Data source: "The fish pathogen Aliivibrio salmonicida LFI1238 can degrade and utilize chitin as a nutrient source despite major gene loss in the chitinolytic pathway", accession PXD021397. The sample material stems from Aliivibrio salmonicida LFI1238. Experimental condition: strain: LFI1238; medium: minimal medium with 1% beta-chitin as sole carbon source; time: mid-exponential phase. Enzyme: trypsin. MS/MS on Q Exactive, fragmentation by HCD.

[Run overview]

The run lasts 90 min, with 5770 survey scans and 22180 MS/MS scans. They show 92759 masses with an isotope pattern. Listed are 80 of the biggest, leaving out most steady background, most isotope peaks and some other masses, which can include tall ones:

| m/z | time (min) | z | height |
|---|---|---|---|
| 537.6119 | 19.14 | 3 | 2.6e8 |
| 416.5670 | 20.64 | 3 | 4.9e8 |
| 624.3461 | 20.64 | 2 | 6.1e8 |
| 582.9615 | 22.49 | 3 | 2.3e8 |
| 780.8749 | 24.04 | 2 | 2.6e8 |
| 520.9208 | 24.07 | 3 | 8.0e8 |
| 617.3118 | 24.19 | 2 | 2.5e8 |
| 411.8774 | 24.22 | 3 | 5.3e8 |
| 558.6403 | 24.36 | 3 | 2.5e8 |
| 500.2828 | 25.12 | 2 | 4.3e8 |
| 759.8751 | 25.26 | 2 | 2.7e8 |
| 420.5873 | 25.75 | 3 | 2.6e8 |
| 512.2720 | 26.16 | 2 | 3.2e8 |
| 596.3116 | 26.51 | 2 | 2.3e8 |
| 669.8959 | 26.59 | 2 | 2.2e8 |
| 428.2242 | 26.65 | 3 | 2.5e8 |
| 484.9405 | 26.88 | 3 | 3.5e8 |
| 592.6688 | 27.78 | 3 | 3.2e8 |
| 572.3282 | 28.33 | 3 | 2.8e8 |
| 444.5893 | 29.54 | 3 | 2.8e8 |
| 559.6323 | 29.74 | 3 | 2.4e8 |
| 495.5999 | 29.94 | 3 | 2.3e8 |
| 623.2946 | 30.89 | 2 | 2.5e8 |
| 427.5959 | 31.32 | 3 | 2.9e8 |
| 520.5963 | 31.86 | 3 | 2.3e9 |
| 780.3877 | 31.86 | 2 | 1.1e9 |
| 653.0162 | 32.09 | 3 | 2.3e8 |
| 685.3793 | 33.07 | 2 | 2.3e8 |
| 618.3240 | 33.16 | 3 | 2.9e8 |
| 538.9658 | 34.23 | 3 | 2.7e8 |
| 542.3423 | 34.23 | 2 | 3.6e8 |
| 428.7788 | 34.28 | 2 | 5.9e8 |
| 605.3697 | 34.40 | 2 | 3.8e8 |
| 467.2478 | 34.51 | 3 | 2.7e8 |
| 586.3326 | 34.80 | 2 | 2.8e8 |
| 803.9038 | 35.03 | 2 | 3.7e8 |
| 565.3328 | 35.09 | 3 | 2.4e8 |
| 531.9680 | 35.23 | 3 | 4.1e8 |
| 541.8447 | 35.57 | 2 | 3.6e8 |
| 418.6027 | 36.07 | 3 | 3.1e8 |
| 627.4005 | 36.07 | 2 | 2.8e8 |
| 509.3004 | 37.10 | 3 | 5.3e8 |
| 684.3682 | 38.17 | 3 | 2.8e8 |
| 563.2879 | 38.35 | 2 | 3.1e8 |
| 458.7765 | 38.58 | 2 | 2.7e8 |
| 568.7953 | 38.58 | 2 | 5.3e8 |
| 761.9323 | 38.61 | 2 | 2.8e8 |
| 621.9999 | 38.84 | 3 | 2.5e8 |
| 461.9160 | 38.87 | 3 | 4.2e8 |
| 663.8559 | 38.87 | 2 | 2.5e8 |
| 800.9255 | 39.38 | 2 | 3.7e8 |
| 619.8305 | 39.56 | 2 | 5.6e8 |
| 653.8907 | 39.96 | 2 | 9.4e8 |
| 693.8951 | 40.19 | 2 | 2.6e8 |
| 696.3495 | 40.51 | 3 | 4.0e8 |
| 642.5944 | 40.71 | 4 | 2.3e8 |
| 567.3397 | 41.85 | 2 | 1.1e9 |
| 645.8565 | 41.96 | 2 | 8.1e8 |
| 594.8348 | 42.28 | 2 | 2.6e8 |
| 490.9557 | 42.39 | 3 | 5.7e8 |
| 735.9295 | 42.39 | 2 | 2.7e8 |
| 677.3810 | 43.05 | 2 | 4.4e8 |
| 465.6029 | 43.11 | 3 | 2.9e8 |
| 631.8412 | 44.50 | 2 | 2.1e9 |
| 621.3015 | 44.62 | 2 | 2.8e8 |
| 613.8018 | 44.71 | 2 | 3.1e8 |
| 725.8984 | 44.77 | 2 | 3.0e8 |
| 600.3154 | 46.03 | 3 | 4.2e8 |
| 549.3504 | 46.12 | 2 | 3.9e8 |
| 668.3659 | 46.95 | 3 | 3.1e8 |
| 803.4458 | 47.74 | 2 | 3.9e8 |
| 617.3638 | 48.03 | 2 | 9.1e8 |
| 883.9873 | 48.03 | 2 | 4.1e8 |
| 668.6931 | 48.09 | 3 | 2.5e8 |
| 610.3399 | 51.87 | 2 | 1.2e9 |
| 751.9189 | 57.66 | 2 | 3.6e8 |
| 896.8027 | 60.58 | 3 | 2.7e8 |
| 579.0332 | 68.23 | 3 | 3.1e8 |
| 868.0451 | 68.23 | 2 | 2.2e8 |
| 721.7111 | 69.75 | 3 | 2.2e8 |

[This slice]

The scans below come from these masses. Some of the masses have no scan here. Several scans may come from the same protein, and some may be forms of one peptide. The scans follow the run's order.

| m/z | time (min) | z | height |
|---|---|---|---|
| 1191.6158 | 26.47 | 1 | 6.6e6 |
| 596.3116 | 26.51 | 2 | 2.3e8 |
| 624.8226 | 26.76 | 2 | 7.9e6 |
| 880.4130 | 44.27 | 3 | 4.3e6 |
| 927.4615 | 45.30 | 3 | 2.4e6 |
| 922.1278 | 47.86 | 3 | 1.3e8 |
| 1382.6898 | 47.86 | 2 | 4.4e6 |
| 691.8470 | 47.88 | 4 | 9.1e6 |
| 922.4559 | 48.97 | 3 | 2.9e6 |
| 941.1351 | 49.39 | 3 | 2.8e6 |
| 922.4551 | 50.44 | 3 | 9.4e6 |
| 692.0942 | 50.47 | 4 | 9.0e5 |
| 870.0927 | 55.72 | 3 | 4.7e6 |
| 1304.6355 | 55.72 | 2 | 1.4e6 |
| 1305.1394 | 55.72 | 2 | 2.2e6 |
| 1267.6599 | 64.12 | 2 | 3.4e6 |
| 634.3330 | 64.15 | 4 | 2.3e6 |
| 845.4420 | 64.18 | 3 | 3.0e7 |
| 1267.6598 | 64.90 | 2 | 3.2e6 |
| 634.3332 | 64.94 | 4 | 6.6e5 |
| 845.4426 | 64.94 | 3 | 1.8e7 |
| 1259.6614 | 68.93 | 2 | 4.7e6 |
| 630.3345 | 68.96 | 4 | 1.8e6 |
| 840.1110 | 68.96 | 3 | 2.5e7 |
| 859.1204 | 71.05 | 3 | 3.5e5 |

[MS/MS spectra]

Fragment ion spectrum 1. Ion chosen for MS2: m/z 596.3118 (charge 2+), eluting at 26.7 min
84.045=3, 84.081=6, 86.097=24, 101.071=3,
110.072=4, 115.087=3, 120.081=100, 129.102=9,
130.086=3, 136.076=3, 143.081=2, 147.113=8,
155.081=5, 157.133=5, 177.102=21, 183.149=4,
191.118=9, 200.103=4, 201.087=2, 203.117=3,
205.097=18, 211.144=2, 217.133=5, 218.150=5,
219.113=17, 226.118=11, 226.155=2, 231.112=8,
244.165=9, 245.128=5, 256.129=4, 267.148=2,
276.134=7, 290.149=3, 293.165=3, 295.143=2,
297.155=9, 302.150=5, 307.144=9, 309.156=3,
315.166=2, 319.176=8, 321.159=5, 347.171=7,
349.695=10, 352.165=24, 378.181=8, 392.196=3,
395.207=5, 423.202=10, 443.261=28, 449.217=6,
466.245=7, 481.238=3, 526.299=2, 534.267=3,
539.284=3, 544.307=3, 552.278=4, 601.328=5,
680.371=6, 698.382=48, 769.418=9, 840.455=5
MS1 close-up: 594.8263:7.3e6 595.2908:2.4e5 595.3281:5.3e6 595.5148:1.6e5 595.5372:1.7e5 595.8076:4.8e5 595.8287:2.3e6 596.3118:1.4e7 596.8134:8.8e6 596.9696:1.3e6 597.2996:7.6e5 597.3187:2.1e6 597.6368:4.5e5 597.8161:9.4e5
Call: GFFAAPGTPQAK
Probability: 0.99
Next best: none
Peak labels:
84.045=3 imm(Q-NH3), 84.081=6 imm(K-NH3), 86.097=24 ?, 101.071=3 imm(Q),
110.072=4 ?, 115.087=3 internal AA-CO, 120.081=100 imm(F), 129.102=9 y1-H2O,
130.086=3 y1-NH3, 136.076=3 ?, 143.081=2 internal AA, 147.113=8 y1,
155.081=5 internal PG, 157.133=5 ?, 177.102=21 a2, 183.149=4 ?,
191.118=9 internal FA-CO, 200.103=4 internal QA, 201.087=2 ?, 203.117=3 ?,
205.097=18 b2, 211.144=2 ?, 217.133=5 ?, 218.150=5 y2,
219.113=17 internal FA, 226.118=11 internal PQ, 226.155=2 ?, 231.112=8 ?,
244.165=9 ?, 245.128=5 ?, 256.129=4 internal PGT, 267.148=2 internal FF-CO,
276.134=7 ?, 290.149=3 internal FAA, 293.165=3 ?, 295.143=2 internal FF,
297.155=9 internal PQA, 302.150=5 ?, 307.144=9 ?, 309.156=3 ?,
315.166=2 ?, 319.176=8 ?, 321.159=5 ?, 347.171=7 ?,
349.695=10 y7^2+, 352.165=24 b3, 378.181=8 ?, 392.196=3 ?,
395.207=5 a4, 423.202=10 b4, 443.261=28 y4, 449.217=6 ?,
466.245=7 ?, 481.238=3 internal PGTPQ, 526.299=2 y5-H2O, 534.267=3 ?,
539.284=3 ?, 544.307=3 y5, 552.278=4 internal PGTPQA, 601.328=5 y6,
680.371=6 y7-H2O, 698.382=48 y7, 769.418=9 y8, 840.455=5 y9

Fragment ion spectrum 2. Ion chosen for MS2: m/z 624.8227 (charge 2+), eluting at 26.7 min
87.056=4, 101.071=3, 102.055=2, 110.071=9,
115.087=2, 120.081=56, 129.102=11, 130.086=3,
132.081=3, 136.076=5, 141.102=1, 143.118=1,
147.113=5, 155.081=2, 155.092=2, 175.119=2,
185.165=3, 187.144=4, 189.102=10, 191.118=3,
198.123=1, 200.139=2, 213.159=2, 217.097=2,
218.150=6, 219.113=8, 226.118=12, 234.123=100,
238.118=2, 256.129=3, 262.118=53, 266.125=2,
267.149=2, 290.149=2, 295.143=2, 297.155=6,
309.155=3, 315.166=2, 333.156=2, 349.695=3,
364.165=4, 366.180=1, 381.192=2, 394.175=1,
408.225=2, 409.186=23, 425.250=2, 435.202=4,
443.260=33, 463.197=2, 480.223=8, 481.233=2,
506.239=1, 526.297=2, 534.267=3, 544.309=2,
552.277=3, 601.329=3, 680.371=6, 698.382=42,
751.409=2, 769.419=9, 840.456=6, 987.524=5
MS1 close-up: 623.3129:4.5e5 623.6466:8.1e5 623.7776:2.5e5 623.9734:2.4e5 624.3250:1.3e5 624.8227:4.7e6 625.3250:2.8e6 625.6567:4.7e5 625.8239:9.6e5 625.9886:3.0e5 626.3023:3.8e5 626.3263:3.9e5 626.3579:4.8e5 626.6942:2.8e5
Compared with scan 1, the neutral mass is about 57.02 Da heavier. Shared peaks include scan 1's y2, y4, y5, y6, y7, y7^2+, y8 and y9. Moved by the same mass: scan 1's b2 to 262.12, b3 to 409.19, b4 to 480.22.
Call: [Carbamidomethyl]-GFFAAPGTPQAK
Probability: 0.70
Next best: none
Peak labels:
87.056=4 a1, 101.071=3 imm(Q), 102.055=2 ?, 110.071=9 ?,
115.087=2 ?, 120.081=56 imm(F), 129.102=11 y1-H2O, 130.086=3 y1-NH3,
132.081=3 ?, 136.076=5 ?, 141.102=1 ?, 143.118=1 ?,
147.113=5 y1, 155.081=2 internal PG, 155.092=2 ?, 175.119=2 ?,
185.165=3 ?, 187.144=4 ?, 189.102=10 ?, 191.118=3 internal FA-CO,
198.123=1 internal PQ-CO, 200.139=2 y2-H2O, 213.159=2 ?, 217.097=2 ?,
218.150=6 y2, 219.113=8 internal FA, 226.118=12 internal PQ, 234.123=100 a2,
238.118=2 internal PGT-H2O, 256.129=3 internal PGT, 262.118=53 b2, 266.125=2 ?,
267.149=2 internal FF-CO, 290.149=2 internal FAA, 295.143=2 internal FF, 297.155=6 internal PQA,
309.155=3 ?, 315.166=2 ?, 333.156=2 ?, 349.695=3 y7^2+,
364.165=4 ?, 366.180=1 internal FFA, 381.192=2 a3, 394.175=1 ?,
408.225=2 ?, 409.186=23 b3, 425.250=2 y4-H2O, 435.202=4 ?,
443.260=33 y4, 463.197=2 ?, 480.223=8 b4, 481.233=2 ?,
506.239=1 ?, 526.297=2 y5-H2O, 534.267=3 ?, 544.309=2 y5,
552.277=3 internal PGTPQA, 601.329=3 y6, 680.371=6 y7-H2O, 698.382=42 y7,
751.409=2 y8-H2O, 769.419=9 y8, 840.456=6 y9, 987.524=5 y10

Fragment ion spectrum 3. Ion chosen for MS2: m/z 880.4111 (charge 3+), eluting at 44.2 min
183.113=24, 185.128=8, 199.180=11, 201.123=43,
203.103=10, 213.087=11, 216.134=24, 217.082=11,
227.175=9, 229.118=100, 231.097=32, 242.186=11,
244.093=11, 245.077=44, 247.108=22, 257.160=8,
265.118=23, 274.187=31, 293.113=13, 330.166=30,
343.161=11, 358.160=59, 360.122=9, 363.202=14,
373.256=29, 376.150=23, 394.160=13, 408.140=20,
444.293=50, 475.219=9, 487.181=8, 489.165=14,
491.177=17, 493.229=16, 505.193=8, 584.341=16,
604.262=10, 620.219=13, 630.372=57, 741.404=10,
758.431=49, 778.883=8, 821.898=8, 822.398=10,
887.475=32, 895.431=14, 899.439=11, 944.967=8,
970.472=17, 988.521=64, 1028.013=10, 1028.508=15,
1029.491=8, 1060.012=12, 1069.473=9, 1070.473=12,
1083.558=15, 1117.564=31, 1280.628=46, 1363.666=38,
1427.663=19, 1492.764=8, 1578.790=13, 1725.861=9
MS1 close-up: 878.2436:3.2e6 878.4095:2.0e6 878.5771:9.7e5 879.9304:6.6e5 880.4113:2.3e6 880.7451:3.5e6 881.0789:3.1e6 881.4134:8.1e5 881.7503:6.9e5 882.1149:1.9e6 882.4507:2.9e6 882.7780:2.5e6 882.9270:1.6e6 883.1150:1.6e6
Call: IDEYTEVFSKM[Oxidation]YETEQWAVVR
Probability: 0.90
Next best: none
Peak labels:
183.113=24 ?, 185.128=8 ?, 199.180=11 ?, 201.123=43 a2,
203.103=10 internal TE-CO, 213.087=11 internal TE-H2O, 216.134=24 internal SK, 217.082=11 internal DE-CO,
227.175=9 ?, 229.118=100 b2, 231.097=32 internal TE, 242.186=11 ?,
244.093=11 ?, 245.077=44 internal DE, 247.108=22 internal YT-H2O, 257.160=8 y2-NH3,
265.118=23 internal YT, 274.187=31 y2, 293.113=13 internal EY, 330.166=30 a3,
343.161=11 ?, 358.160=59 b3, 360.122=9 ?, 363.202=14 internal FSK,
373.256=29 y3, 376.150=23 internal EYT-H2O, 394.160=13 internal EYT, 408.140=20 internal DEY,
444.293=50 y4, 475.219=9 ?, 487.181=8 ?, 489.165=14 ?,
491.177=17 ?, 493.229=16 internal YTEV, 505.193=8 ?, 584.341=16 ?,
604.262=10 b5-H2O, 620.219=13 ?, 630.372=57 y5, 741.404=10 y6-NH3,
758.431=49 y6, 778.883=8 ?, 821.898=8 y13^2+, 822.398=10 y13^2+ M+1,
887.475=32 y7, 895.431=14 y14^2+, 899.439=11 ?, 944.967=8 y15^2+,
970.472=17 ?, 988.521=64 y8, 1028.013=10 y17-CH4SO^2+, 1028.508=15 y17-CH4SO^2+ M+1,
1029.491=8 ?, 1060.012=12 y17^2+, 1069.473=9 ?, 1070.473=12 ?,
1083.558=15 ?, 1117.564=31 y9, 1280.628=46 y10, 1363.666=38 y11-CH4SO,
1427.663=19 y11, 1492.764=8 ?, 1578.790=13 y13-CH4SO, 1725.861=9 y14-CH4SO

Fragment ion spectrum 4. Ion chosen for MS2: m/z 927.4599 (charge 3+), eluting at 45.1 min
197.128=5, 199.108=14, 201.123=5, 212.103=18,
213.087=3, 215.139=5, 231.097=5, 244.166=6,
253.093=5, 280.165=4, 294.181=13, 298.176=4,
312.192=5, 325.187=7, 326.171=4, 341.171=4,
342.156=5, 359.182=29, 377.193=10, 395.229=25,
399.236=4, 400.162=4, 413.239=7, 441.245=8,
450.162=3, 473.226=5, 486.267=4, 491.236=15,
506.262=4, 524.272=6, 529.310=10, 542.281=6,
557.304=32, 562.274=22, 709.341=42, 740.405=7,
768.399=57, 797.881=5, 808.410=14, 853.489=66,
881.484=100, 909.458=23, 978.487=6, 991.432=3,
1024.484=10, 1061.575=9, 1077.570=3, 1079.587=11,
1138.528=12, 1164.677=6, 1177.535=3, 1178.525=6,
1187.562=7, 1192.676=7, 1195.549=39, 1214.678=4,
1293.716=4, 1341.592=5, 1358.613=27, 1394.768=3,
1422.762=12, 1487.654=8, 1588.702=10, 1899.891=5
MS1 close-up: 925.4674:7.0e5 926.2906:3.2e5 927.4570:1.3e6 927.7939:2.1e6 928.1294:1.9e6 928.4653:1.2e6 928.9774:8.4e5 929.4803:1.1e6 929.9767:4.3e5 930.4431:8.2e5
Call: RLESAPNIPTLTEYGNDTVFANW[Oxidation]R
Probability: 0.75
Next best: none
Peak labels:
197.128=5 internal TL-H2O, 199.108=14 internal PT, 201.123=5 internal TV, 212.103=18 internal PN,
213.087=3 internal TE-H2O, 215.139=5 internal TL, 231.097=5 internal TE, 244.166=6 ?,
253.093=5 ?, 280.165=4 ?, 294.181=13 internal IPT-H2O, 298.176=4 ?,
312.192=5 internal IPT, 325.187=7 internal PNI, 326.171=4 ?, 341.171=4 ?,
342.156=5 ?, 359.182=29 y2-H2O, 377.193=10 y2, 395.229=25 ?,
399.236=4 b3, 400.162=4 ?, 413.239=7 internal PTLT, 441.245=8 b8^2+,
450.162=3 internal YGND, 473.226=5 y3-H2O, 486.267=4 b4, 491.236=15 y3,
506.262=4 ?, 524.272=6 ?, 529.310=10 a5, 542.281=6 internal PTLTE,
557.304=32 b5, 562.274=22 y4, 709.341=42 y5, 740.405=7 a7,
768.399=57 b7, 797.881=5 ?, 808.410=14 y6, 853.489=66 a8,
881.484=100 b8, 909.458=23 y7, 978.487=6 ?, 991.432=3 ?,
1024.484=10 y8, 1061.575=9 b10-H2O, 1077.570=3 ?, 1079.587=11 b10,
1138.528=12 y9, 1164.677=6 a11, 1177.535=3 y10-H2O, 1178.525=6 y10-NH3,
1187.562=7 ?, 1192.676=7 b11, 1195.549=39 y10, 1214.678=4 ?,
1293.716=4 b12, 1341.592=5 y11-NH3, 1358.613=27 y11, 1394.768=3 a13,
1422.762=12 b13, 1487.654=8 y12, 1588.702=10 y13, 1899.891=5 y16

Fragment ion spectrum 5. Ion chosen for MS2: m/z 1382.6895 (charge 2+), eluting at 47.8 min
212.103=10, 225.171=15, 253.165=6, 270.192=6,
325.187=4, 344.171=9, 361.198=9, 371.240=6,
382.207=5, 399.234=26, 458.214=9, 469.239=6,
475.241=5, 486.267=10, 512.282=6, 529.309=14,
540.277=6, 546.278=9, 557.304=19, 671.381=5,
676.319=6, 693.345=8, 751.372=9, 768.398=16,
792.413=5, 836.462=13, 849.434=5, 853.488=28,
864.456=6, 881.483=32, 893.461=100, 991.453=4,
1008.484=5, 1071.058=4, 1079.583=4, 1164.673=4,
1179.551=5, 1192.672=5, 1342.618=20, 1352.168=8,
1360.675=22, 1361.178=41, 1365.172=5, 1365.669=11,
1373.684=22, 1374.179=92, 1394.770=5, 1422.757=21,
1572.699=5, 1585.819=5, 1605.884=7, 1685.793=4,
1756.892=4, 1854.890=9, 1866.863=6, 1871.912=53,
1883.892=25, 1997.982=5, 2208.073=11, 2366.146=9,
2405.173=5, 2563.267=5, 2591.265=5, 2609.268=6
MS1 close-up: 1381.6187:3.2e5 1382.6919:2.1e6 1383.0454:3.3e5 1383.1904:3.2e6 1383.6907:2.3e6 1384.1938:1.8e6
Call: RLESAPNIPTLTEYGNDTVFANWR
Probability: 0.99
Next best: none
Peak labels:
212.103=10 internal PN, 225.171=15 ?, 253.165=6 b2-NH3, 270.192=6 b2,
325.187=4 internal PNI, 344.171=9 y2-NH3, 361.198=9 y2, 371.240=6 a3,
382.207=5 b3-NH3, 399.234=26 b3, 458.214=9 y3-NH3, 469.239=6 b4-NH3,
475.241=5 y3, 486.267=10 b4, 512.282=6 ?, 529.309=14 a5,
540.277=6 b5-NH3, 546.278=9 y4, 557.304=19 b5, 671.381=5 ?,
676.319=6 y5-NH3, 693.345=8 y5, 751.372=9 b7-NH3, 768.398=16 b7,
792.413=5 y6, 836.462=13 ?, 849.434=5 ?, 853.488=28 a8,
864.456=6 b8-NH3, 881.483=32 b8, 893.461=100 y7, 991.453=4 y8-NH3,
1008.484=5 y8, 1071.058=4 ?, 1079.583=4 b10, 1164.673=4 a11,
1179.551=5 y10, 1192.672=5 b11, 1342.618=20 y11, 1352.168=8 ?,
1360.675=22 ?, 1361.178=41 ?, 1365.172=5 ?, 1365.669=11 ?,
1373.684=22 p-H2O^2+, 1374.179=92 p-NH3^2+, 1394.770=5 a13, 1422.757=21 b13,
1572.699=5 y13, 1585.819=5 b14, 1605.884=7 ?, 1685.793=4 y14,
1756.892=4 b16, 1854.890=9 b17-NH3, 1866.863=6 y16-NH3, 1871.912=53 b17,
1883.892=25 y16, 1997.982=5 ?, 2208.073=11 y19, 2366.146=9 y21,
2405.173=5 ?, 2563.267=5 ?, 2591.265=5 ?, 2609.268=6 ?

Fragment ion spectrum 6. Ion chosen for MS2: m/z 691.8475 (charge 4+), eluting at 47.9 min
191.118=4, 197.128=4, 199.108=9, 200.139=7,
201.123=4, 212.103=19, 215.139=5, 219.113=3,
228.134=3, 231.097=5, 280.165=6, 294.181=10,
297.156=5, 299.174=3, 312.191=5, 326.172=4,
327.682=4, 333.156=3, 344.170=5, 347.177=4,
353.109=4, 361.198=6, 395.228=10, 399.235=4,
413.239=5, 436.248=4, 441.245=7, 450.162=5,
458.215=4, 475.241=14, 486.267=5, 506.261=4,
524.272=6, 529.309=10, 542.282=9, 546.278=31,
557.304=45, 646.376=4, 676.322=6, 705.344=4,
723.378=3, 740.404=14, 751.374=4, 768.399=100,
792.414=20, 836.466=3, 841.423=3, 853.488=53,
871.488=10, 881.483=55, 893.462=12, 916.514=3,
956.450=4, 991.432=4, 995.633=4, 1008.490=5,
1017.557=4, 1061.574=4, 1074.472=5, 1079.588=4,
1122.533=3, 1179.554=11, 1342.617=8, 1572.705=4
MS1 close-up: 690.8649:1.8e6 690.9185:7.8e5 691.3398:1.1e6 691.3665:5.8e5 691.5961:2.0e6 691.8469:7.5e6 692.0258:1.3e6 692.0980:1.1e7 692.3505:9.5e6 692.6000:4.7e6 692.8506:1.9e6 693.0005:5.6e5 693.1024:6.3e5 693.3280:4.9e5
The same neutral mass as scan 5, in a different charge state and at about the same time. The peaks in common include scan 5's y3, y4, y6, y7, y8, y10, y11 and y13.
Call: RLESAPNIPTLTEYGNDTVFANWR
Probability: 0.99
Next best: none
Peak labels:
191.118=4 b3-H2O^2+, 197.128=4 internal TL-H2O, 199.108=9 internal PT, 200.139=7 internal NI-CO,
201.123=4 internal TV, 212.103=19 internal PN, 215.139=5 internal TL, 219.113=3 internal FA,
228.134=3 internal NI, 231.097=5 internal TE, 280.165=6 ?, 294.181=10 internal IPT-H2O,
297.156=5 ?, 299.174=3 ?, 312.191=5 internal IPT, 326.172=4 ?,
327.682=4 b6^2+, 333.156=3 internal FAN, 344.170=5 y2-NH3, 347.177=4 y5^2+,
353.109=4 ?, 361.198=6 y2, 395.228=10 ?, 399.235=4 b3,
413.239=5 internal PTLT, 436.248=4 ?, 441.245=7 b8^2+, 450.162=5 internal YGND,
458.215=4 y3-NH3, 475.241=14 y3, 486.267=5 b4, 506.261=4 ?,
524.272=6 ?, 529.309=10 a5, 542.282=9 internal PTLTE, 546.278=31 y4,
557.304=45 b5, 646.376=4 ?, 676.322=6 y5-NH3, 705.344=4 internal PTLTEY,
723.378=3 ?, 740.404=14 a7, 751.374=4 b7-NH3, 768.399=100 b7,
792.414=20 y6, 836.466=3 ?, 841.423=3 ?, 853.488=53 a8,
871.488=10 ?, 881.483=55 b8, 893.462=12 y7, 916.514=3 ?,
956.450=4 ?, 991.432=4 ?, 995.633=4 ?, 1008.490=5 y8,
1017.557=4 ?, 1061.574=4 b10-H2O, 1074.472=5 ?, 1079.588=4 b10,
1122.533=3 y9, 1179.554=11 y10, 1342.617=8 y11, 1572.705=4 y13

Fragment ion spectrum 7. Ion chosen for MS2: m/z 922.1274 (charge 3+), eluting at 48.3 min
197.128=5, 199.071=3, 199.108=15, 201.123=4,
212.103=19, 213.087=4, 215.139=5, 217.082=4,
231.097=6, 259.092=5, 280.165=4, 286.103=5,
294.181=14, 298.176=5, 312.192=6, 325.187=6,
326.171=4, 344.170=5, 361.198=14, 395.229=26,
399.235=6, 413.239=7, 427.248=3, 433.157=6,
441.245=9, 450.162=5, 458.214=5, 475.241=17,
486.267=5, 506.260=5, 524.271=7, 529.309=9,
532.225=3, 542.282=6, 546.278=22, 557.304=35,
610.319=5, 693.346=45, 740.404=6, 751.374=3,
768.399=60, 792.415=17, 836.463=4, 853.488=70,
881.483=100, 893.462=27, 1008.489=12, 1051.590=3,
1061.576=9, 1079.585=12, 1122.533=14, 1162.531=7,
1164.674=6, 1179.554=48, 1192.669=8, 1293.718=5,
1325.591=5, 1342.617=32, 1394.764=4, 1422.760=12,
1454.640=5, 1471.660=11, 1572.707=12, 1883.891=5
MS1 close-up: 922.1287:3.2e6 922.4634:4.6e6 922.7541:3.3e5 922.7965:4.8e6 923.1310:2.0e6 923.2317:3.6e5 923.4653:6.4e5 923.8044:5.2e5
Same neutral mass as scan 6, in a different charge state and at about the same time. The peaks in common include that scan's y4, y6, y7, y8, y9, y10, y11 and y13.
Call: RLESAPNIPTLTEYGNDTVFANWR
Probability: 0.99
Next best: none
Peak labels:
197.128=5 internal TL-H2O, 199.071=3 internal ES-H2O, 199.108=15 internal PT, 201.123=4 internal TV,
212.103=19 internal PN, 213.087=4 internal TE-H2O, 215.139=5 internal TL, 217.082=4 internal ES,
231.097=6 internal TE, 259.092=5 ?, 280.165=4 ?, 286.103=5 ?,
294.181=14 internal IPT-H2O, 298.176=5 ?, 312.192=6 internal IPT, 325.187=6 internal PNI,
326.171=4 ?, 344.170=5 y2-NH3, 361.198=14 y2, 395.229=26 ?,
399.235=6 b3, 413.239=7 internal PTLT, 427.248=3 ?, 433.157=6 ?,
441.245=9 b8^2+, 450.162=5 internal YGND, 458.214=5 y3-NH3, 475.241=17 y3,
486.267=5 b4, 506.260=5 ?, 524.271=7 ?, 529.309=9 a5,
532.225=3 ?, 542.282=6 internal PTLTE, 546.278=22 y4, 557.304=35 b5,
610.319=5 ?, 693.346=45 y5, 740.404=6 a7, 751.374=3 b7-NH3,
768.399=60 b7, 792.415=17 y6, 836.463=4 ?, 853.488=70 a8,
881.483=100 b8, 893.462=27 y7, 1008.489=12 y8, 1051.590=3 a10,
1061.576=9 b10-H2O, 1079.585=12 b10, 1122.533=14 y9, 1162.531=7 y10-NH3,
1164.674=6 a11, 1179.554=48 y10, 1192.669=8 b11, 1293.718=5 b12,
1325.591=5 y11-NH3, 1342.617=32 y11, 1394.764=4 a13, 1422.760=12 b13,
1454.640=5 y12-NH3, 1471.660=11 y12, 1572.707=12 y13, 1883.891=5 y16

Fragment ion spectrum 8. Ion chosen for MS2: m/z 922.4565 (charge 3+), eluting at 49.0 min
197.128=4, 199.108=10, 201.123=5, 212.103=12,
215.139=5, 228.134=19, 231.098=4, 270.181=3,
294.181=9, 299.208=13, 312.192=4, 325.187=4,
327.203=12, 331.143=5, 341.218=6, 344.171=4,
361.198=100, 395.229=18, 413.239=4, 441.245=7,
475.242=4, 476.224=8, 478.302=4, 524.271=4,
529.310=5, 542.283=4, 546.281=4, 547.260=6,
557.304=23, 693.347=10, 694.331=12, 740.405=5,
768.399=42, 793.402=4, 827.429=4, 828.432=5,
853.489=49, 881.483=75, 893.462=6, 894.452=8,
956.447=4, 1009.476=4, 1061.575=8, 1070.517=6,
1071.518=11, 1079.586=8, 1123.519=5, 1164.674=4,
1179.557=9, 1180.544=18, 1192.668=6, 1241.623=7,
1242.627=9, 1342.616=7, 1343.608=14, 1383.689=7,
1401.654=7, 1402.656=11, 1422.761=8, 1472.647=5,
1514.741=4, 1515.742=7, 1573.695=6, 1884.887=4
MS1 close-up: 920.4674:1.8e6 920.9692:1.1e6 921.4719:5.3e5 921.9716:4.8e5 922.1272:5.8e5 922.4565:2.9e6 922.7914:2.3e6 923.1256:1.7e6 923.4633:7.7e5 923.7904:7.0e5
Against scan 5, this peptide measures about 0.98 Da heavier. Recurring here: that scan's b5, b7, b8, b10, b11, b13 and y2. Shifted by that mass: scan 5's y3 to 476.22, y4 to 547.26, y5 to 694.33, y6 to 793.40, y7 to 894.45.
Call: RLESAPNIPTLTEYGNDTVFAN[Deamidated]WR
Probability: 0.98
Next best: none
Peak labels:
197.128=4 internal TL-H2O, 199.108=10 internal PT, 201.123=5 internal TV, 212.103=12 internal PN,
215.139=5 internal TL, 228.134=19 internal NI, 231.098=4 internal TE, 270.181=3 ?,
294.181=9 internal IPT-H2O, 299.208=13 ?, 312.192=4 internal IPT, 325.187=4 internal PNI,
327.203=12 ?, 331.143=5 ?, 341.218=6 ?, 344.171=4 y2-NH3,
361.198=100 y2, 395.229=18 ?, 413.239=4 internal PTLT, 441.245=7 b8^2+,
475.242=4 ?, 476.224=8 y3, 478.302=4 ?, 524.271=4 ?,
529.310=5 a5, 542.283=4 internal PTLTE, 546.281=4 ?, 547.260=6 y4,
557.304=23 b5, 693.347=10 ?, 694.331=12 y5, 740.405=5 a7,
768.399=42 b7, 793.402=4 y6, 827.429=4 ?, 828.432=5 ?,
853.489=49 a8, 881.483=75 b8, 893.462=6 ?, 894.452=8 y7,
956.447=4 ?, 1009.476=4 y8, 1061.575=8 b10-H2O, 1070.517=6 ?,
1071.518=11 ?, 1079.586=8 b10, 1123.519=5 y9, 1164.674=4 a11,
1179.557=9 ?, 1180.544=18 y10, 1192.668=6 b11, 1241.623=7 ?,
1242.627=9 ?, 1342.616=7 ?, 1343.608=14 y11, 1383.689=7 ?,
1401.654=7 ?, 1402.656=11 ?, 1422.761=8 b13, 1472.647=5 y12,
1514.741=4 ?, 1515.742=7 ?, 1573.695=6 y13, 1884.887=4 y16

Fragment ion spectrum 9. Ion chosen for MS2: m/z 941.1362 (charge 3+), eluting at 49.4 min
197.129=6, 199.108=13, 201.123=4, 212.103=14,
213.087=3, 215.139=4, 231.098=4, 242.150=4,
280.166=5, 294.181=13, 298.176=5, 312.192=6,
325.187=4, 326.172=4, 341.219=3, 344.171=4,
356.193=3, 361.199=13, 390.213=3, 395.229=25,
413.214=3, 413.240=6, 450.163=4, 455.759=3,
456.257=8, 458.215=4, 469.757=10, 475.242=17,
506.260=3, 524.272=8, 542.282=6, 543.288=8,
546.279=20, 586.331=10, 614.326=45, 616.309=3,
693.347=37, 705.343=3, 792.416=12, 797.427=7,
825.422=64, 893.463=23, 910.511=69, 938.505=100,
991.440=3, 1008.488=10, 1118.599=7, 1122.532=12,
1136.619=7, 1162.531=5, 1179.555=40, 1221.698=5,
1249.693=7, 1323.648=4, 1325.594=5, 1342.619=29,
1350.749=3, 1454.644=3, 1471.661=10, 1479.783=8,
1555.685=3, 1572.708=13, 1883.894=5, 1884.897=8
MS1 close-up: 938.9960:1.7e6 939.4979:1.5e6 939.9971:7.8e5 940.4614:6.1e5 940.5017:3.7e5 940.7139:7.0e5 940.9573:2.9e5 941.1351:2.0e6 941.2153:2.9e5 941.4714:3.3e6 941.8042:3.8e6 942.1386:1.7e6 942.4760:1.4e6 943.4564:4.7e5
Against scan 5, this peptide measures about 57.02 Da heavier. Shared peaks include scan 5's y5, y6, y7, y8, y10, y11, y13 and y16. Moved by the same mass: scan 5's b3 to 456.26, b4 to 543.29, b5 to 614.33, b7 to 825.42, b8 to 938.51.
Call: [Carbamidomethyl]-RLESAPNIPTLTEYGNDTVFANWR
Probability: 0.70
Next best: none
Peak labels:
197.129=6 internal TL-H2O, 199.108=13 internal PT, 201.123=4 internal TV, 212.103=14 internal PN,
213.087=3 internal TE-H2O, 215.139=4 internal TL, 231.098=4 internal TE, 242.150=4 ?,
280.166=5 ?, 294.181=13 internal IPT-H2O, 298.176=5 ?, 312.192=6 internal IPT,
325.187=4 internal PNI, 326.172=4 ?, 341.219=3 ?, 344.171=4 y2-NH3,
356.193=3 b6^2+, 361.199=13 y2, 390.213=3 ?, 395.229=25 ?,
413.214=3 b7^2+, 413.240=6 internal PTLT, 450.163=4 internal YGND, 455.759=3 ?,
456.257=8 b3, 458.215=4 y3-NH3, 469.757=10 b8^2+, 475.242=17 y3,
506.260=3 ?, 524.272=8 ?, 542.282=6 internal PTLTE, 543.288=8 b4,
546.279=20 y4, 586.331=10 a5, 614.326=45 b5, 616.309=3 ?,
693.347=37 y5, 705.343=3 internal PTLTEY, 792.416=12 y6, 797.427=7 a7,
825.422=64 b7, 893.463=23 y7, 910.511=69 a8, 938.505=100 b8,
991.440=3 ?, 1008.488=10 y8, 1118.599=7 b10-H2O, 1122.532=12 y9,
1136.619=7 ?, 1162.531=5 y10-NH3, 1179.555=40 y10, 1221.698=5 a11,
1249.693=7 b11, 1323.648=4 ?, 1325.594=5 y11-NH3, 1342.619=29 y11,
1350.749=3 b12, 1454.644=3 y12-NH3, 1471.661=10 y12, 1479.783=8 b13,
1555.685=3 y13-NH3, 1572.708=13 y13, 1883.894=5 y16, 1884.897=8 y16 M+1

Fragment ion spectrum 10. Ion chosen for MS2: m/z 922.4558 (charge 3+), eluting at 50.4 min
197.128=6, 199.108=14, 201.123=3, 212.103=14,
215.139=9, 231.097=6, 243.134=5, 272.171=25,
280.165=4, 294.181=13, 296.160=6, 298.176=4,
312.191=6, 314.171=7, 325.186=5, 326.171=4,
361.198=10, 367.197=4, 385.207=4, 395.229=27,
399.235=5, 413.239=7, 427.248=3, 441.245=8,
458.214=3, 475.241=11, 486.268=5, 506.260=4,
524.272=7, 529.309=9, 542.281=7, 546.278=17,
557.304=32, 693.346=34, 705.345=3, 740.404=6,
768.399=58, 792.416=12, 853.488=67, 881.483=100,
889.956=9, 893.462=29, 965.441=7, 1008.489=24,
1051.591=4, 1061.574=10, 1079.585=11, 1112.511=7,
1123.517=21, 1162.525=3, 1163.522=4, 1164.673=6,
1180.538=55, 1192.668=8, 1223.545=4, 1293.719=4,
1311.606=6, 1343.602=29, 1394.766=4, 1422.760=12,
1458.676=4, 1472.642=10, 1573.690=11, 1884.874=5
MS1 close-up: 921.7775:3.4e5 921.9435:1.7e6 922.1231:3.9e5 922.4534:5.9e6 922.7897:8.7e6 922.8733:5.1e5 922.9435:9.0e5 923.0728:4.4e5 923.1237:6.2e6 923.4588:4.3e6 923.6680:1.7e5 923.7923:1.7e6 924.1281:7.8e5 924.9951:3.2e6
The same precursor as scan 8. A modification may sit on another residue here, which would move the fragments between the two sites. The peaks in common include scan 8's b13, y2, y9, y10, y11, y12, y13 and y16.
Call: RLESAPNIPTLTEYGN[Deamidated]DTVFANWR
Probability: 0.99
Next best: none
Peak labels:
197.128=6 internal TL-H2O, 199.108=14 internal PT, 201.123=3 internal TV, 212.103=14 internal PN,
215.139=9 internal TL, 231.097=6 internal TE, 243.134=5 internal LE, 272.171=25 ?,
280.165=4 ?, 294.181=13 internal IPT-H2O, 296.160=6 ?, 298.176=4 ?,
312.191=6 internal IPT, 314.171=7 ?, 325.186=5 internal PNI, 326.171=4 ?,
361.198=10 y2, 367.197=4 ?, 385.207=4 ?, 395.229=27 ?,
399.235=5 b3, 413.239=7 internal PTLT, 427.248=3 ?, 441.245=8 b8^2+,
458.214=3 y3-NH3, 475.241=11 y3, 486.268=5 b4, 506.260=4 ?,
524.272=7 ?, 529.309=9 a5, 542.281=7 internal PTLTE, 546.278=17 y4,
557.304=32 b5, 693.346=34 y5, 705.345=3 internal PTLTEY, 740.404=6 a7,
768.399=58 b7, 792.416=12 y6, 853.488=67 a8, 881.483=100 b8,
889.956=9 ?, 893.462=29 y7, 965.441=7 ?, 1008.489=24 y8,
1051.591=4 a10, 1061.574=10 b10-H2O, 1079.585=11 b10, 1112.511=7 ?,
1123.517=21 y9, 1162.525=3 y10-H2O, 1163.522=4 y10-NH3, 1164.673=6 a11,
1180.538=55 y10, 1192.668=8 b11, 1223.545=4 ?, 1293.719=4 b12,
1311.606=6 ?, 1343.602=29 y11, 1394.766=4 a13, 1422.760=12 b13,
1458.676=4 ?, 1472.642=10 y12, 1573.690=11 y13, 1884.874=5 y16

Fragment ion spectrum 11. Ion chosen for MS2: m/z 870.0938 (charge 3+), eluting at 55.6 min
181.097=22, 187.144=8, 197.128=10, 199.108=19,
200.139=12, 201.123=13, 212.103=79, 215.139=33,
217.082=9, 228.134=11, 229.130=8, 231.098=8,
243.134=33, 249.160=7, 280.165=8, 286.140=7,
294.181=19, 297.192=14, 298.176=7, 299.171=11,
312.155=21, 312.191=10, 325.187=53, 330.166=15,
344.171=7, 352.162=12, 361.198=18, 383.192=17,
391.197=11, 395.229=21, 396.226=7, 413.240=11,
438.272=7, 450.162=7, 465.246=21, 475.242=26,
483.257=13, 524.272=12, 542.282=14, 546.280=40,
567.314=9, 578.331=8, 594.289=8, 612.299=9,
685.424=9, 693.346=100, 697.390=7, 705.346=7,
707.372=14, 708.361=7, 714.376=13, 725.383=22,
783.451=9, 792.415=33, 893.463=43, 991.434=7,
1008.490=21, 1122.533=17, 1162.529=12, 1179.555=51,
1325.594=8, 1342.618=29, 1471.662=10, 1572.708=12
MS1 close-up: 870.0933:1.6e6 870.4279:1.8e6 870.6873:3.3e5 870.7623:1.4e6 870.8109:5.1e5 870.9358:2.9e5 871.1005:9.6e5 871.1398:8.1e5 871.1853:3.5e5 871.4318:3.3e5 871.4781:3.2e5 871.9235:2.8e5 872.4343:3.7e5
Relative to scan 7, this peptide measures about 156.10 Da lighter. Shared peaks include that scan's y6, y7, y8, y9, y10, y11, y12 and y13. Moved by the same mass: scan 7's b3 to 243.13 (b2 here), b4 to 330.17 (b3 here), b7 to 612.30 (b6 here), b8 to 725.38 (b7 here).
Call: LESAPNIPTLTEYGNDTVFANWR
Probability: 0.99
Next best: none
Peak labels:
181.097=22 internal PT-H2O, 187.144=8 ?, 197.128=10 ?, 199.108=19 internal PT,
200.139=12 internal NI-CO, 201.123=13 internal TV, 212.103=79 internal PN, 215.139=33 a2,
217.082=9 internal ES, 228.134=11 internal NI, 229.130=8 ?, 231.098=8 internal TE,
243.134=33 b2, 249.160=7 ?, 280.165=8 ?, 286.140=7 ?,
294.181=19 internal IPT-H2O, 297.192=14 ?, 298.176=7 ?, 299.171=11 ?,
312.155=21 b3-H2O, 312.191=10 internal IPT, 325.187=53 internal PNI, 330.166=15 b3,
344.171=7 y2-NH3, 352.162=12 ?, 361.198=18 y2, 383.192=17 b4-H2O,
391.197=11 ?, 395.229=21 ?, 396.226=7 internal APNI, 413.240=11 internal PTLT,
438.272=7 ?, 450.162=7 internal YGND, 465.246=21 ?, 475.242=26 y3,
483.257=13 ?, 524.272=12 ?, 542.282=14 internal PTLTE, 546.280=40 y4,
567.314=9 ?, 578.331=8 ?, 594.289=8 b6-H2O, 612.299=9 b6,
685.424=9 ?, 693.346=100 y5, 697.390=7 a7, 705.346=7 internal PTLTEY,
707.372=14 b7-H2O, 708.361=7 b7-NH3, 714.376=13 ?, 725.383=22 b7,
783.451=9 ?, 792.415=33 y6, 893.463=43 y7, 991.434=7 ?,
1008.490=21 y8, 1122.533=17 y9, 1162.529=12 y10-NH3, 1179.555=51 y10,
1325.594=8 y11-NH3, 1342.618=29 y11, 1471.662=10 y12, 1572.708=12 y13

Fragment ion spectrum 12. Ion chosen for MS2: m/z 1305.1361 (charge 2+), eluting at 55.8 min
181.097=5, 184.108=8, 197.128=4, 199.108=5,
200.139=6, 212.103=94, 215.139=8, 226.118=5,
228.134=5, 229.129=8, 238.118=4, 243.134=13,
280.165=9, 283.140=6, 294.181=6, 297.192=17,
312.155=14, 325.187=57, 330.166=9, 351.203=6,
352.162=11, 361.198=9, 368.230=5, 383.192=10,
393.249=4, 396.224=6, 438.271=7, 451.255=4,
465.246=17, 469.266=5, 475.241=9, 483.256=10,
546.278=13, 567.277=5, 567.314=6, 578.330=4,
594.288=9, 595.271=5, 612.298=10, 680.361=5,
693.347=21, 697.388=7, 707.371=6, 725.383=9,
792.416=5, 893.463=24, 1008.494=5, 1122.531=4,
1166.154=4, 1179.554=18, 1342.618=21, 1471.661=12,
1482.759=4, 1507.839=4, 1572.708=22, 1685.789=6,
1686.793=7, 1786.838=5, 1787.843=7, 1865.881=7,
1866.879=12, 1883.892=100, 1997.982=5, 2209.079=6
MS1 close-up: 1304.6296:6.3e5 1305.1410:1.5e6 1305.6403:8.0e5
Call: LESAPNIPTLTEYGNDTVFANWR via the M+1 peak
Probability: 0.99
Next best: none
Peak labels:
181.097=5 internal PT-H2O, 184.108=8 internal PN-CO, 197.128=4 ?, 199.108=5 internal PT,
200.139=6 internal NI-CO, 212.103=94 internal PN, 215.139=8 a2, 226.118=5 ?,
228.134=5 internal NI, 229.129=8 ?, 238.118=4 ?, 243.134=13 b2,
280.165=9 ?, 283.140=6 internal APN, 294.181=6 ?, 297.192=17 ?,
312.155=14 b3-H2O, 325.187=57 internal PNI, 330.166=9 b3, 351.203=6 ?,
352.162=11 ?, 361.198=9 y2, 368.230=5 ?, 383.192=10 b4-H2O,
393.249=4 ?, 396.224=6 internal APNI, 438.271=7 ?, 451.255=4 ?,
465.246=17 ?, 469.266=5 ?, 475.241=9 y3, 483.256=10 ?,
546.278=13 y4, 567.277=5 ?, 567.314=6 ?, 578.330=4 ?,
594.288=9 b6-H2O, 595.271=5 b6-NH3, 612.298=10 b6, 680.361=5 ?,
693.347=21 y5, 697.388=7 a7, 707.371=6 b7-H2O, 725.383=9 b7,
792.416=5 y6, 893.463=24 y7, 1008.494=5 y8, 1122.531=4 y9,
1166.154=4 ?, 1179.554=18 y10, 1342.618=21 y11, 1471.661=12 y12,
1482.759=4 ?, 1507.839=4 ?, 1572.708=22 y13, 1685.789=6 y14,
1686.793=7 y14 M+1, 1786.838=5 y15, 1787.843=7 y15 M+1, 1865.881=7 y16-H2O,
1866.879=12 y16-NH3, 1883.892=100 y16, 1997.982=5 ?, 2209.079=6 ?

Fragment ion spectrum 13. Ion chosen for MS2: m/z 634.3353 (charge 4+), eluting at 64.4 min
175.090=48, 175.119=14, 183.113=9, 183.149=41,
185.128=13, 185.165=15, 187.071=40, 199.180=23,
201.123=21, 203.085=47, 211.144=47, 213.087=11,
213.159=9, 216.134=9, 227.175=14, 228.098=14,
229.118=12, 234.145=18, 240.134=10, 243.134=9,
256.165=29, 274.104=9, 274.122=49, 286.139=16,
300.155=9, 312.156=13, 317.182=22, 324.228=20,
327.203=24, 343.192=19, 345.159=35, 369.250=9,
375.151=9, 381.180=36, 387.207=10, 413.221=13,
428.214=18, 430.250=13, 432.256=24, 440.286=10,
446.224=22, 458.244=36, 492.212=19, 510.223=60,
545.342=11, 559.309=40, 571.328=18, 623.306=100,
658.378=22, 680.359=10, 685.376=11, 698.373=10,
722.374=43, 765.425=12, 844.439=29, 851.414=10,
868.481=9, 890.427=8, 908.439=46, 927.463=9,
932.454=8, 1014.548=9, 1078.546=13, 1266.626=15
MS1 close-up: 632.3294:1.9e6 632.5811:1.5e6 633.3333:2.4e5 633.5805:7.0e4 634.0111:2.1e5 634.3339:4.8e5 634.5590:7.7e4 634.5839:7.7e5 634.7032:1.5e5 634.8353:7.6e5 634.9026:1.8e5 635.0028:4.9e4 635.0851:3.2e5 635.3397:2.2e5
Call: AMAALLSGETPLLSTGLGEVLEM[Oxidation]SK
Probability: 0.99
Next best: none
Peak labels:
175.090=48 a2, 175.119=14 ?, 183.113=9 internal LS-H2O, 183.149=41 internal PL-CO,
185.128=13 internal AL, 185.165=15 internal VL-CO, 187.071=40 internal GE, 199.180=23 internal LL-CO,
201.123=21 internal LS, 203.085=47 b2, 211.144=47 internal PL, 213.087=11 ?,
213.159=9 internal VL, 216.134=9 y2-H2O, 227.175=14 internal LL, 228.098=14 ?,
229.118=12 internal EV, 234.145=18 y2, 240.134=10 ?, 243.134=9 internal LE,
256.165=29 internal AAL, 274.104=9 internal SGE, 274.122=49 b3, 286.139=16 internal GEV,
300.155=9 internal LGE, 312.156=13 y5^2+, 317.182=22 y3-CH4SO, 324.228=20 internal PLL,
327.203=24 ?, 343.192=19 ?, 345.159=35 b4, 369.250=9 internal AALL,
375.151=9 internal SGET, 381.180=36 y3, 387.207=10 internal MAAL, 413.221=13 ?,
428.214=18 ?, 430.250=13 a5, 432.256=24 ?, 440.286=10 ?,
446.224=22 y4-CH4SO, 458.244=36 b5, 492.212=19 y4-H2O, 510.223=60 y4,
545.342=11 ?, 559.309=40 y5-CH4SO, 571.328=18 b6, 623.306=100 y5,
658.378=22 y6-CH4SO, 680.359=10 ?, 685.376=11 ?, 698.373=10 ?,
722.374=43 y6, 765.425=12 ?, 844.439=29 y8-CH4SO, 851.414=10 y7,
868.481=9 ?, 890.427=8 y8-H2O, 908.439=46 y8, 927.463=9 b10-H2O,
932.454=8 ?, 1014.548=9 y10-CH4SO, 1078.546=13 y10, 1266.626=15 y12

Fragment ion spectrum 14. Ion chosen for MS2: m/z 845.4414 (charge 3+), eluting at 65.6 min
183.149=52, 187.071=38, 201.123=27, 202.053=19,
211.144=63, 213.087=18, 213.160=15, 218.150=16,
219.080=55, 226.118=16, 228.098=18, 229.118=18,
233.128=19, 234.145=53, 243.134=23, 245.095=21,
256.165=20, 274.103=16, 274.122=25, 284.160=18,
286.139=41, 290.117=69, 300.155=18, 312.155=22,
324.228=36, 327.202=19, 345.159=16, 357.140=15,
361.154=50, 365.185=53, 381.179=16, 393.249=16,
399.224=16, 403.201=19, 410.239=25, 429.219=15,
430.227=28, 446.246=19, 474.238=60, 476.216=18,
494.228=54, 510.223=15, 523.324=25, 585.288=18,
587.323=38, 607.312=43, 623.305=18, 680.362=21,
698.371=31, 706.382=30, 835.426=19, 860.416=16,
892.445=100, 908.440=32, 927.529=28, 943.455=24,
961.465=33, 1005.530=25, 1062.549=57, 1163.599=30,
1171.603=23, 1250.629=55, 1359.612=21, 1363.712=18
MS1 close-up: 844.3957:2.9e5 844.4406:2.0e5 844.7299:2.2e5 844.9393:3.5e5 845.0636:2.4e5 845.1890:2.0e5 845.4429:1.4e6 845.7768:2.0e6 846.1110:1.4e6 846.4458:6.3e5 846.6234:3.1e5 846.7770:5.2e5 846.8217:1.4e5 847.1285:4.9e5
Call: AM[Oxidation]AALLSGETPLLSTGLGEVLEMSK
Probability: 0.99
Next best: none
Peak labels:
183.149=52 internal PL-CO, 187.071=38 internal GE, 201.123=27 internal LS, 202.053=19 ?,
211.144=63 internal PL, 213.087=18 ?, 213.160=15 internal VL, 218.150=16 ?,
219.080=55 b2, 226.118=16 b3-CH4SO, 228.098=18 ?, 229.118=18 internal EV,
233.128=19 ?, 234.145=53 y2, 243.134=23 internal LE, 245.095=21 ?,
256.165=20 internal AAL, 274.103=16 internal SGE, 274.122=25 ?, 284.160=18 ?,
286.139=41 internal GEV, 290.117=69 b3, 300.155=18 internal LGE, 312.155=22 ?,
324.228=36 internal PLL, 327.202=19 ?, 345.159=16 ?, 357.140=15 ?,
361.154=50 b4, 365.185=53 y3, 381.179=16 ?, 393.249=16 ?,
399.224=16 internal LGEV, 403.201=19 internal M[Oxidation]AAL, 410.239=25 b5-CH4SO, 429.219=15 ?,
430.227=28 ?, 446.246=19 a5, 474.238=60 b5, 476.216=18 y4-H2O,
494.228=54 y4, 510.223=15 ?, 523.324=25 b6-CH4SO, 585.288=18 ?,
587.323=38 b6, 607.312=43 y5, 623.305=18 ?, 680.362=21 ?,
698.371=31 ?, 706.382=30 y6, 835.426=19 y7, 860.416=16 b9,
892.445=100 y8, 908.440=32 ?, 927.529=28 ?, 943.455=24 b10-H2O,
961.465=33 b10, 1005.530=25 y9, 1062.549=57 y10, 1163.599=30 y11,
1171.603=23 b12, 1250.629=55 y12, 1359.612=21 ?, 1363.712=18 y13

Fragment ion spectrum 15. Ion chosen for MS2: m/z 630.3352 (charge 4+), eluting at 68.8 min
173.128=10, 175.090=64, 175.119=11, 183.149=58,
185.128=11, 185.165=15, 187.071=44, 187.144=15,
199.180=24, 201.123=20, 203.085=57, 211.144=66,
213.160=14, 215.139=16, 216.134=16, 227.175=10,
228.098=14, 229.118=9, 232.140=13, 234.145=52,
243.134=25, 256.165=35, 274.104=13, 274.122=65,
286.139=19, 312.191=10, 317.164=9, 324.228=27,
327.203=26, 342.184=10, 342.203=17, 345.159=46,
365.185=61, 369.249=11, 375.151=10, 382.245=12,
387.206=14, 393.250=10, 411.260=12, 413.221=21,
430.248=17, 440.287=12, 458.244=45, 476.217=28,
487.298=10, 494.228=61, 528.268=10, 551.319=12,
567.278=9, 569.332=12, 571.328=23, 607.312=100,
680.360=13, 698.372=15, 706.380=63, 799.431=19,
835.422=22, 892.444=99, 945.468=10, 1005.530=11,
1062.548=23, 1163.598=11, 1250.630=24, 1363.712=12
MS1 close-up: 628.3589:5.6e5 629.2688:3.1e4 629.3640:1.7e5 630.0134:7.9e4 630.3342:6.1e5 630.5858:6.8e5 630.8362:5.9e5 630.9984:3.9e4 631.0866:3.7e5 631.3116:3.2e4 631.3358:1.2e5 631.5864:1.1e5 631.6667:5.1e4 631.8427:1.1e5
Relative to scan 14, this peptide measures about 15.99 Da lighter. Recurring here: that scan's y6, y7, y8, y9, y10, y11, y12 and y13. Shifted by that mass: that scan's b2 to 203.09, b3 to 274.12, b4 to 345.16, b5 to 458.24, b6 to 571.33.
Call: AMAALLSGETPLLSTGLGEVLEMSK
Probability: 0.99
Next best: none
Peak labels:
173.128=10 internal LS-CO, 175.090=64 a2, 175.119=11 ?, 183.149=58 internal PL-CO,
185.128=11 internal AL, 185.165=15 internal VL-CO, 187.071=44 internal GE, 187.144=15 ?,
199.180=24 internal LL-CO, 201.123=20 internal LS, 203.085=57 b2, 211.144=66 internal PL,
213.160=14 internal VL, 215.139=16 internal LE-CO, 216.134=16 y2-H2O, 227.175=10 internal LL,
228.098=14 ?, 229.118=9 internal EV, 232.140=13 ?, 234.145=52 y2,
243.134=25 internal LE, 256.165=35 internal AAL, 274.104=13 internal SGE, 274.122=65 b3,
286.139=19 internal GEV, 312.191=10 internal TPL, 317.164=9 a4, 324.228=27 internal PLL,
327.203=26 ?, 342.184=10 ?, 342.203=17 internal EVL, 345.159=46 b4,
365.185=61 y3, 369.249=11 internal AALL, 375.151=10 internal SGET, 382.245=12 ?,
387.206=14 internal MAAL, 393.250=10 ?, 411.260=12 internal PLLS, 413.221=21 ?,
430.248=17 a5, 440.287=12 ?, 458.244=45 b5, 476.217=28 y4-H2O,
487.298=10 ?, 494.228=61 y4, 528.268=10 ?, 551.319=12 ?,
567.278=9 ?, 569.332=12 internal PLLSTG, 571.328=23 b6, 607.312=100 y5,
680.360=13 ?, 698.372=15 ?, 706.380=63 y6, 799.431=19 ?,
835.422=22 y7, 892.444=99 y8, 945.468=10 b10, 1005.530=11 y9,
1062.548=23 y10, 1163.598=11 y11, 1250.630=24 y12, 1363.712=12 y13

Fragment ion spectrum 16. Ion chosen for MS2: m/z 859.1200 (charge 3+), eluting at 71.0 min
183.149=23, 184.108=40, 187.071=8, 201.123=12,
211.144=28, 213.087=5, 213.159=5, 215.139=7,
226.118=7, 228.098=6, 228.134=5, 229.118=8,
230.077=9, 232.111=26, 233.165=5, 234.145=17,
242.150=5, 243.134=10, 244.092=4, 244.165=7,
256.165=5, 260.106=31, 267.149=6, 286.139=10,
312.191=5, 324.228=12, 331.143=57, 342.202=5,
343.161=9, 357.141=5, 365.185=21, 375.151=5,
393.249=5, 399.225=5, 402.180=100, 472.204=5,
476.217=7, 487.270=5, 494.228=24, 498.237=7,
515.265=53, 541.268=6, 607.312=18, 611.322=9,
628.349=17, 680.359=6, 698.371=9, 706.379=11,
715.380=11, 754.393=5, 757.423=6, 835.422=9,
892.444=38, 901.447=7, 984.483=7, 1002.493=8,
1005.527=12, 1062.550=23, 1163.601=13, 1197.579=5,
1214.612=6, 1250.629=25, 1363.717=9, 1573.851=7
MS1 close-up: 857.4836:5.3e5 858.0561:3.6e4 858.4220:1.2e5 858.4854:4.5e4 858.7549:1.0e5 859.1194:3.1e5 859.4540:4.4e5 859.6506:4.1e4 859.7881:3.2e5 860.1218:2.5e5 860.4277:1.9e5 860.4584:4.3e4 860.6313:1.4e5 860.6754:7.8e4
Against scan 15, the neutral mass is about 57.03 Da heavier. Recurring here: scan 15's y6, y7, y8, y9, y10, y11, y12 and y13. Moved by the same mass: scan 15's b2 to 260.11, b3 to 331.14, b4 to 402.18, b5 to 515.27, b6 to 628.35.
Call: [Carbamidomethyl]-AMAALLSGETPLLSTGLGEVLEMSK
Probability: 0.75
Next best: none
Peak labels:
183.149=23 internal PL-CO, 184.108=40 ?, 187.071=8 internal GE, 201.123=12 internal LS,
211.144=28 internal PL, 213.087=5 ?, 213.159=5 internal VL, 215.139=7 internal LE-CO,
226.118=7 ?, 228.098=6 ?, 228.134=5 internal GLG, 229.118=8 internal EV,
230.077=9 ?, 232.111=26 a2, 233.165=5 ?, 234.145=17 y2,
242.150=5 ?, 243.134=10 internal LE, 244.092=4 ?, 244.165=7 ?,
256.165=5 internal AAL, 260.106=31 b2, 267.149=6 ?, 286.139=10 internal GEV,
312.191=5 internal TPL, 324.228=12 internal PLL, 331.143=57 b3, 342.202=5 internal EVL,
343.161=9 ?, 357.141=5 ?, 365.185=21 y3, 375.151=5 internal SGET,
393.249=5 ?, 399.225=5 internal LGEV, 402.180=100 b4, 472.204=5 ?,
476.217=7 y4-H2O, 487.270=5 a5, 494.228=24 y4, 498.237=7 ?,
515.265=53 b5, 541.268=6 ?, 607.312=18 y5, 611.322=9 ?,
628.349=17 b6, 680.359=6 ?, 698.371=9 ?, 706.379=11 y6,
715.380=11 b7, 754.393=5 b8-H2O, 757.423=6 ?, 835.422=9 y7,
892.444=38 y8, 901.447=7 b9, 984.483=7 b10-H2O, 1002.493=8 b10,
1005.527=12 y9, 1062.550=23 y10, 1163.601=13 y11, 1197.579=5 ?,
1214.612=6 ?, 1250.629=25 y12, 1363.717=9 y13, 1573.851=7 y15

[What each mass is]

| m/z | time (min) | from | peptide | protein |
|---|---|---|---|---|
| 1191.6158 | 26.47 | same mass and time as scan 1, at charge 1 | GFFAAPGTPQAK | Exported protein (B6EIK7) |
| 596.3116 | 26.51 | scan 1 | GFFAAPGTPQAK | Exported protein (B6EIK7) |
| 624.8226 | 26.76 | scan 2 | [Carbamidomethyl]-GFFAAPGTPQAK (uncertain) | Exported protein (B6EIK7), if the peptide is right |
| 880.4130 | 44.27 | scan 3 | IDEYTEVFSKM[Oxidation]YETEQWAVVR | Exported protein (B6EIK7) |
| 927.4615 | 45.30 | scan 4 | RLESAPNIPTLTEYGNDTVFANW[Oxidation]R (uncertain) | Exported protein (B6EIK7), if the peptide is right |
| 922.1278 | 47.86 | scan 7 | RLESAPNIPTLTEYGNDTVFANWR | Exported protein (B6EIK7) |
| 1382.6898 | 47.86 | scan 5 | RLESAPNIPTLTEYGNDTVFANWR | Exported protein (B6EIK7) |
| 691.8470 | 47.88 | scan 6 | RLESAPNIPTLTEYGNDTVFANWR | Exported protein (B6EIK7) |
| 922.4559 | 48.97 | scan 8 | RLESAPNIPTLTEYGNDTVFAN[Deamidated]WR | Exported protein (B6EIK7) |
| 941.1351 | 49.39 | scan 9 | [Carbamidomethyl]-RLESAPNIPTLTEYGNDTVFANWR (uncertain) | Exported protein (B6EIK7), if the peptide is right |
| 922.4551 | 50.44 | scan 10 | RLESAPNIPTLTEYGN[Deamidated]DTVFANWR | Exported protein (B6EIK7) |
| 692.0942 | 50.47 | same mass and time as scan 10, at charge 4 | RLESAPNIPTLTEYGN[Deamidated]DTVFANWR | Exported protein (B6EIK7) |
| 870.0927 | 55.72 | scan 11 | LESAPNIPTLTEYGNDTVFANWR | Exported protein (B6EIK7) |
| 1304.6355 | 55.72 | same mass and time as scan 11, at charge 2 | LESAPNIPTLTEYGNDTVFANWR | Exported protein (B6EIK7) |
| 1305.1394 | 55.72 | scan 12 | LESAPNIPTLTEYGNDTVFANWR via the M+1 peak | Exported protein (B6EIK7) |
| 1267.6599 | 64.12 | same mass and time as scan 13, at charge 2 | AMAALLSGETPLLSTGLGEVLEM[Oxidation]SK | Exported protein (B6EIK7) |
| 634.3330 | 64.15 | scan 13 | AMAALLSGETPLLSTGLGEVLEM[Oxidation]SK | Exported protein (B6EIK7) |
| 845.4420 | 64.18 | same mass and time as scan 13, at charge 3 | AMAALLSGETPLLSTGLGEVLEM[Oxidation]SK | Exported protein (B6EIK7) |
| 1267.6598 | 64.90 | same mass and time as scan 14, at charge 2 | AM[Oxidation]AALLSGETPLLSTGLGEVLEMSK | Exported protein (B6EIK7) |
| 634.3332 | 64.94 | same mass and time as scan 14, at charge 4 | AM[Oxidation]AALLSGETPLLSTGLGEVLEMSK | Exported protein (B6EIK7) |
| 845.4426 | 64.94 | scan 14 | AM[Oxidation]AALLSGETPLLSTGLGEVLEMSK | Exported protein (B6EIK7) |
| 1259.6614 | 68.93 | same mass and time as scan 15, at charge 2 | AMAALLSGETPLLSTGLGEVLEMSK | Exported protein (B6EIK7) |
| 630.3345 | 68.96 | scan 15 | AMAALLSGETPLLSTGLGEVLEMSK | Exported protein (B6EIK7) |
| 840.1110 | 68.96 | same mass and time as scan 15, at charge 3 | AMAALLSGETPLLSTGLGEVLEMSK | Exported protein (B6EIK7) |
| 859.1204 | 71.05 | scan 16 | [Carbamidomethyl]-AMAALLSGETPLLSTGLGEVLEMSK (uncertain) | Exported protein (B6EIK7), if the peptide is right |

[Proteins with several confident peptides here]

- Scans 1, 3, 5, 6, 7, 8, 10, 11, 12, 13, 14 and 15: 5 peptides of Exported protein (VSAL_I2192, B6EIK7). These scans cover residues 197-221 and 235-291 of its 328 residues. Scans 2, 4, 9 and 16 may belong here too.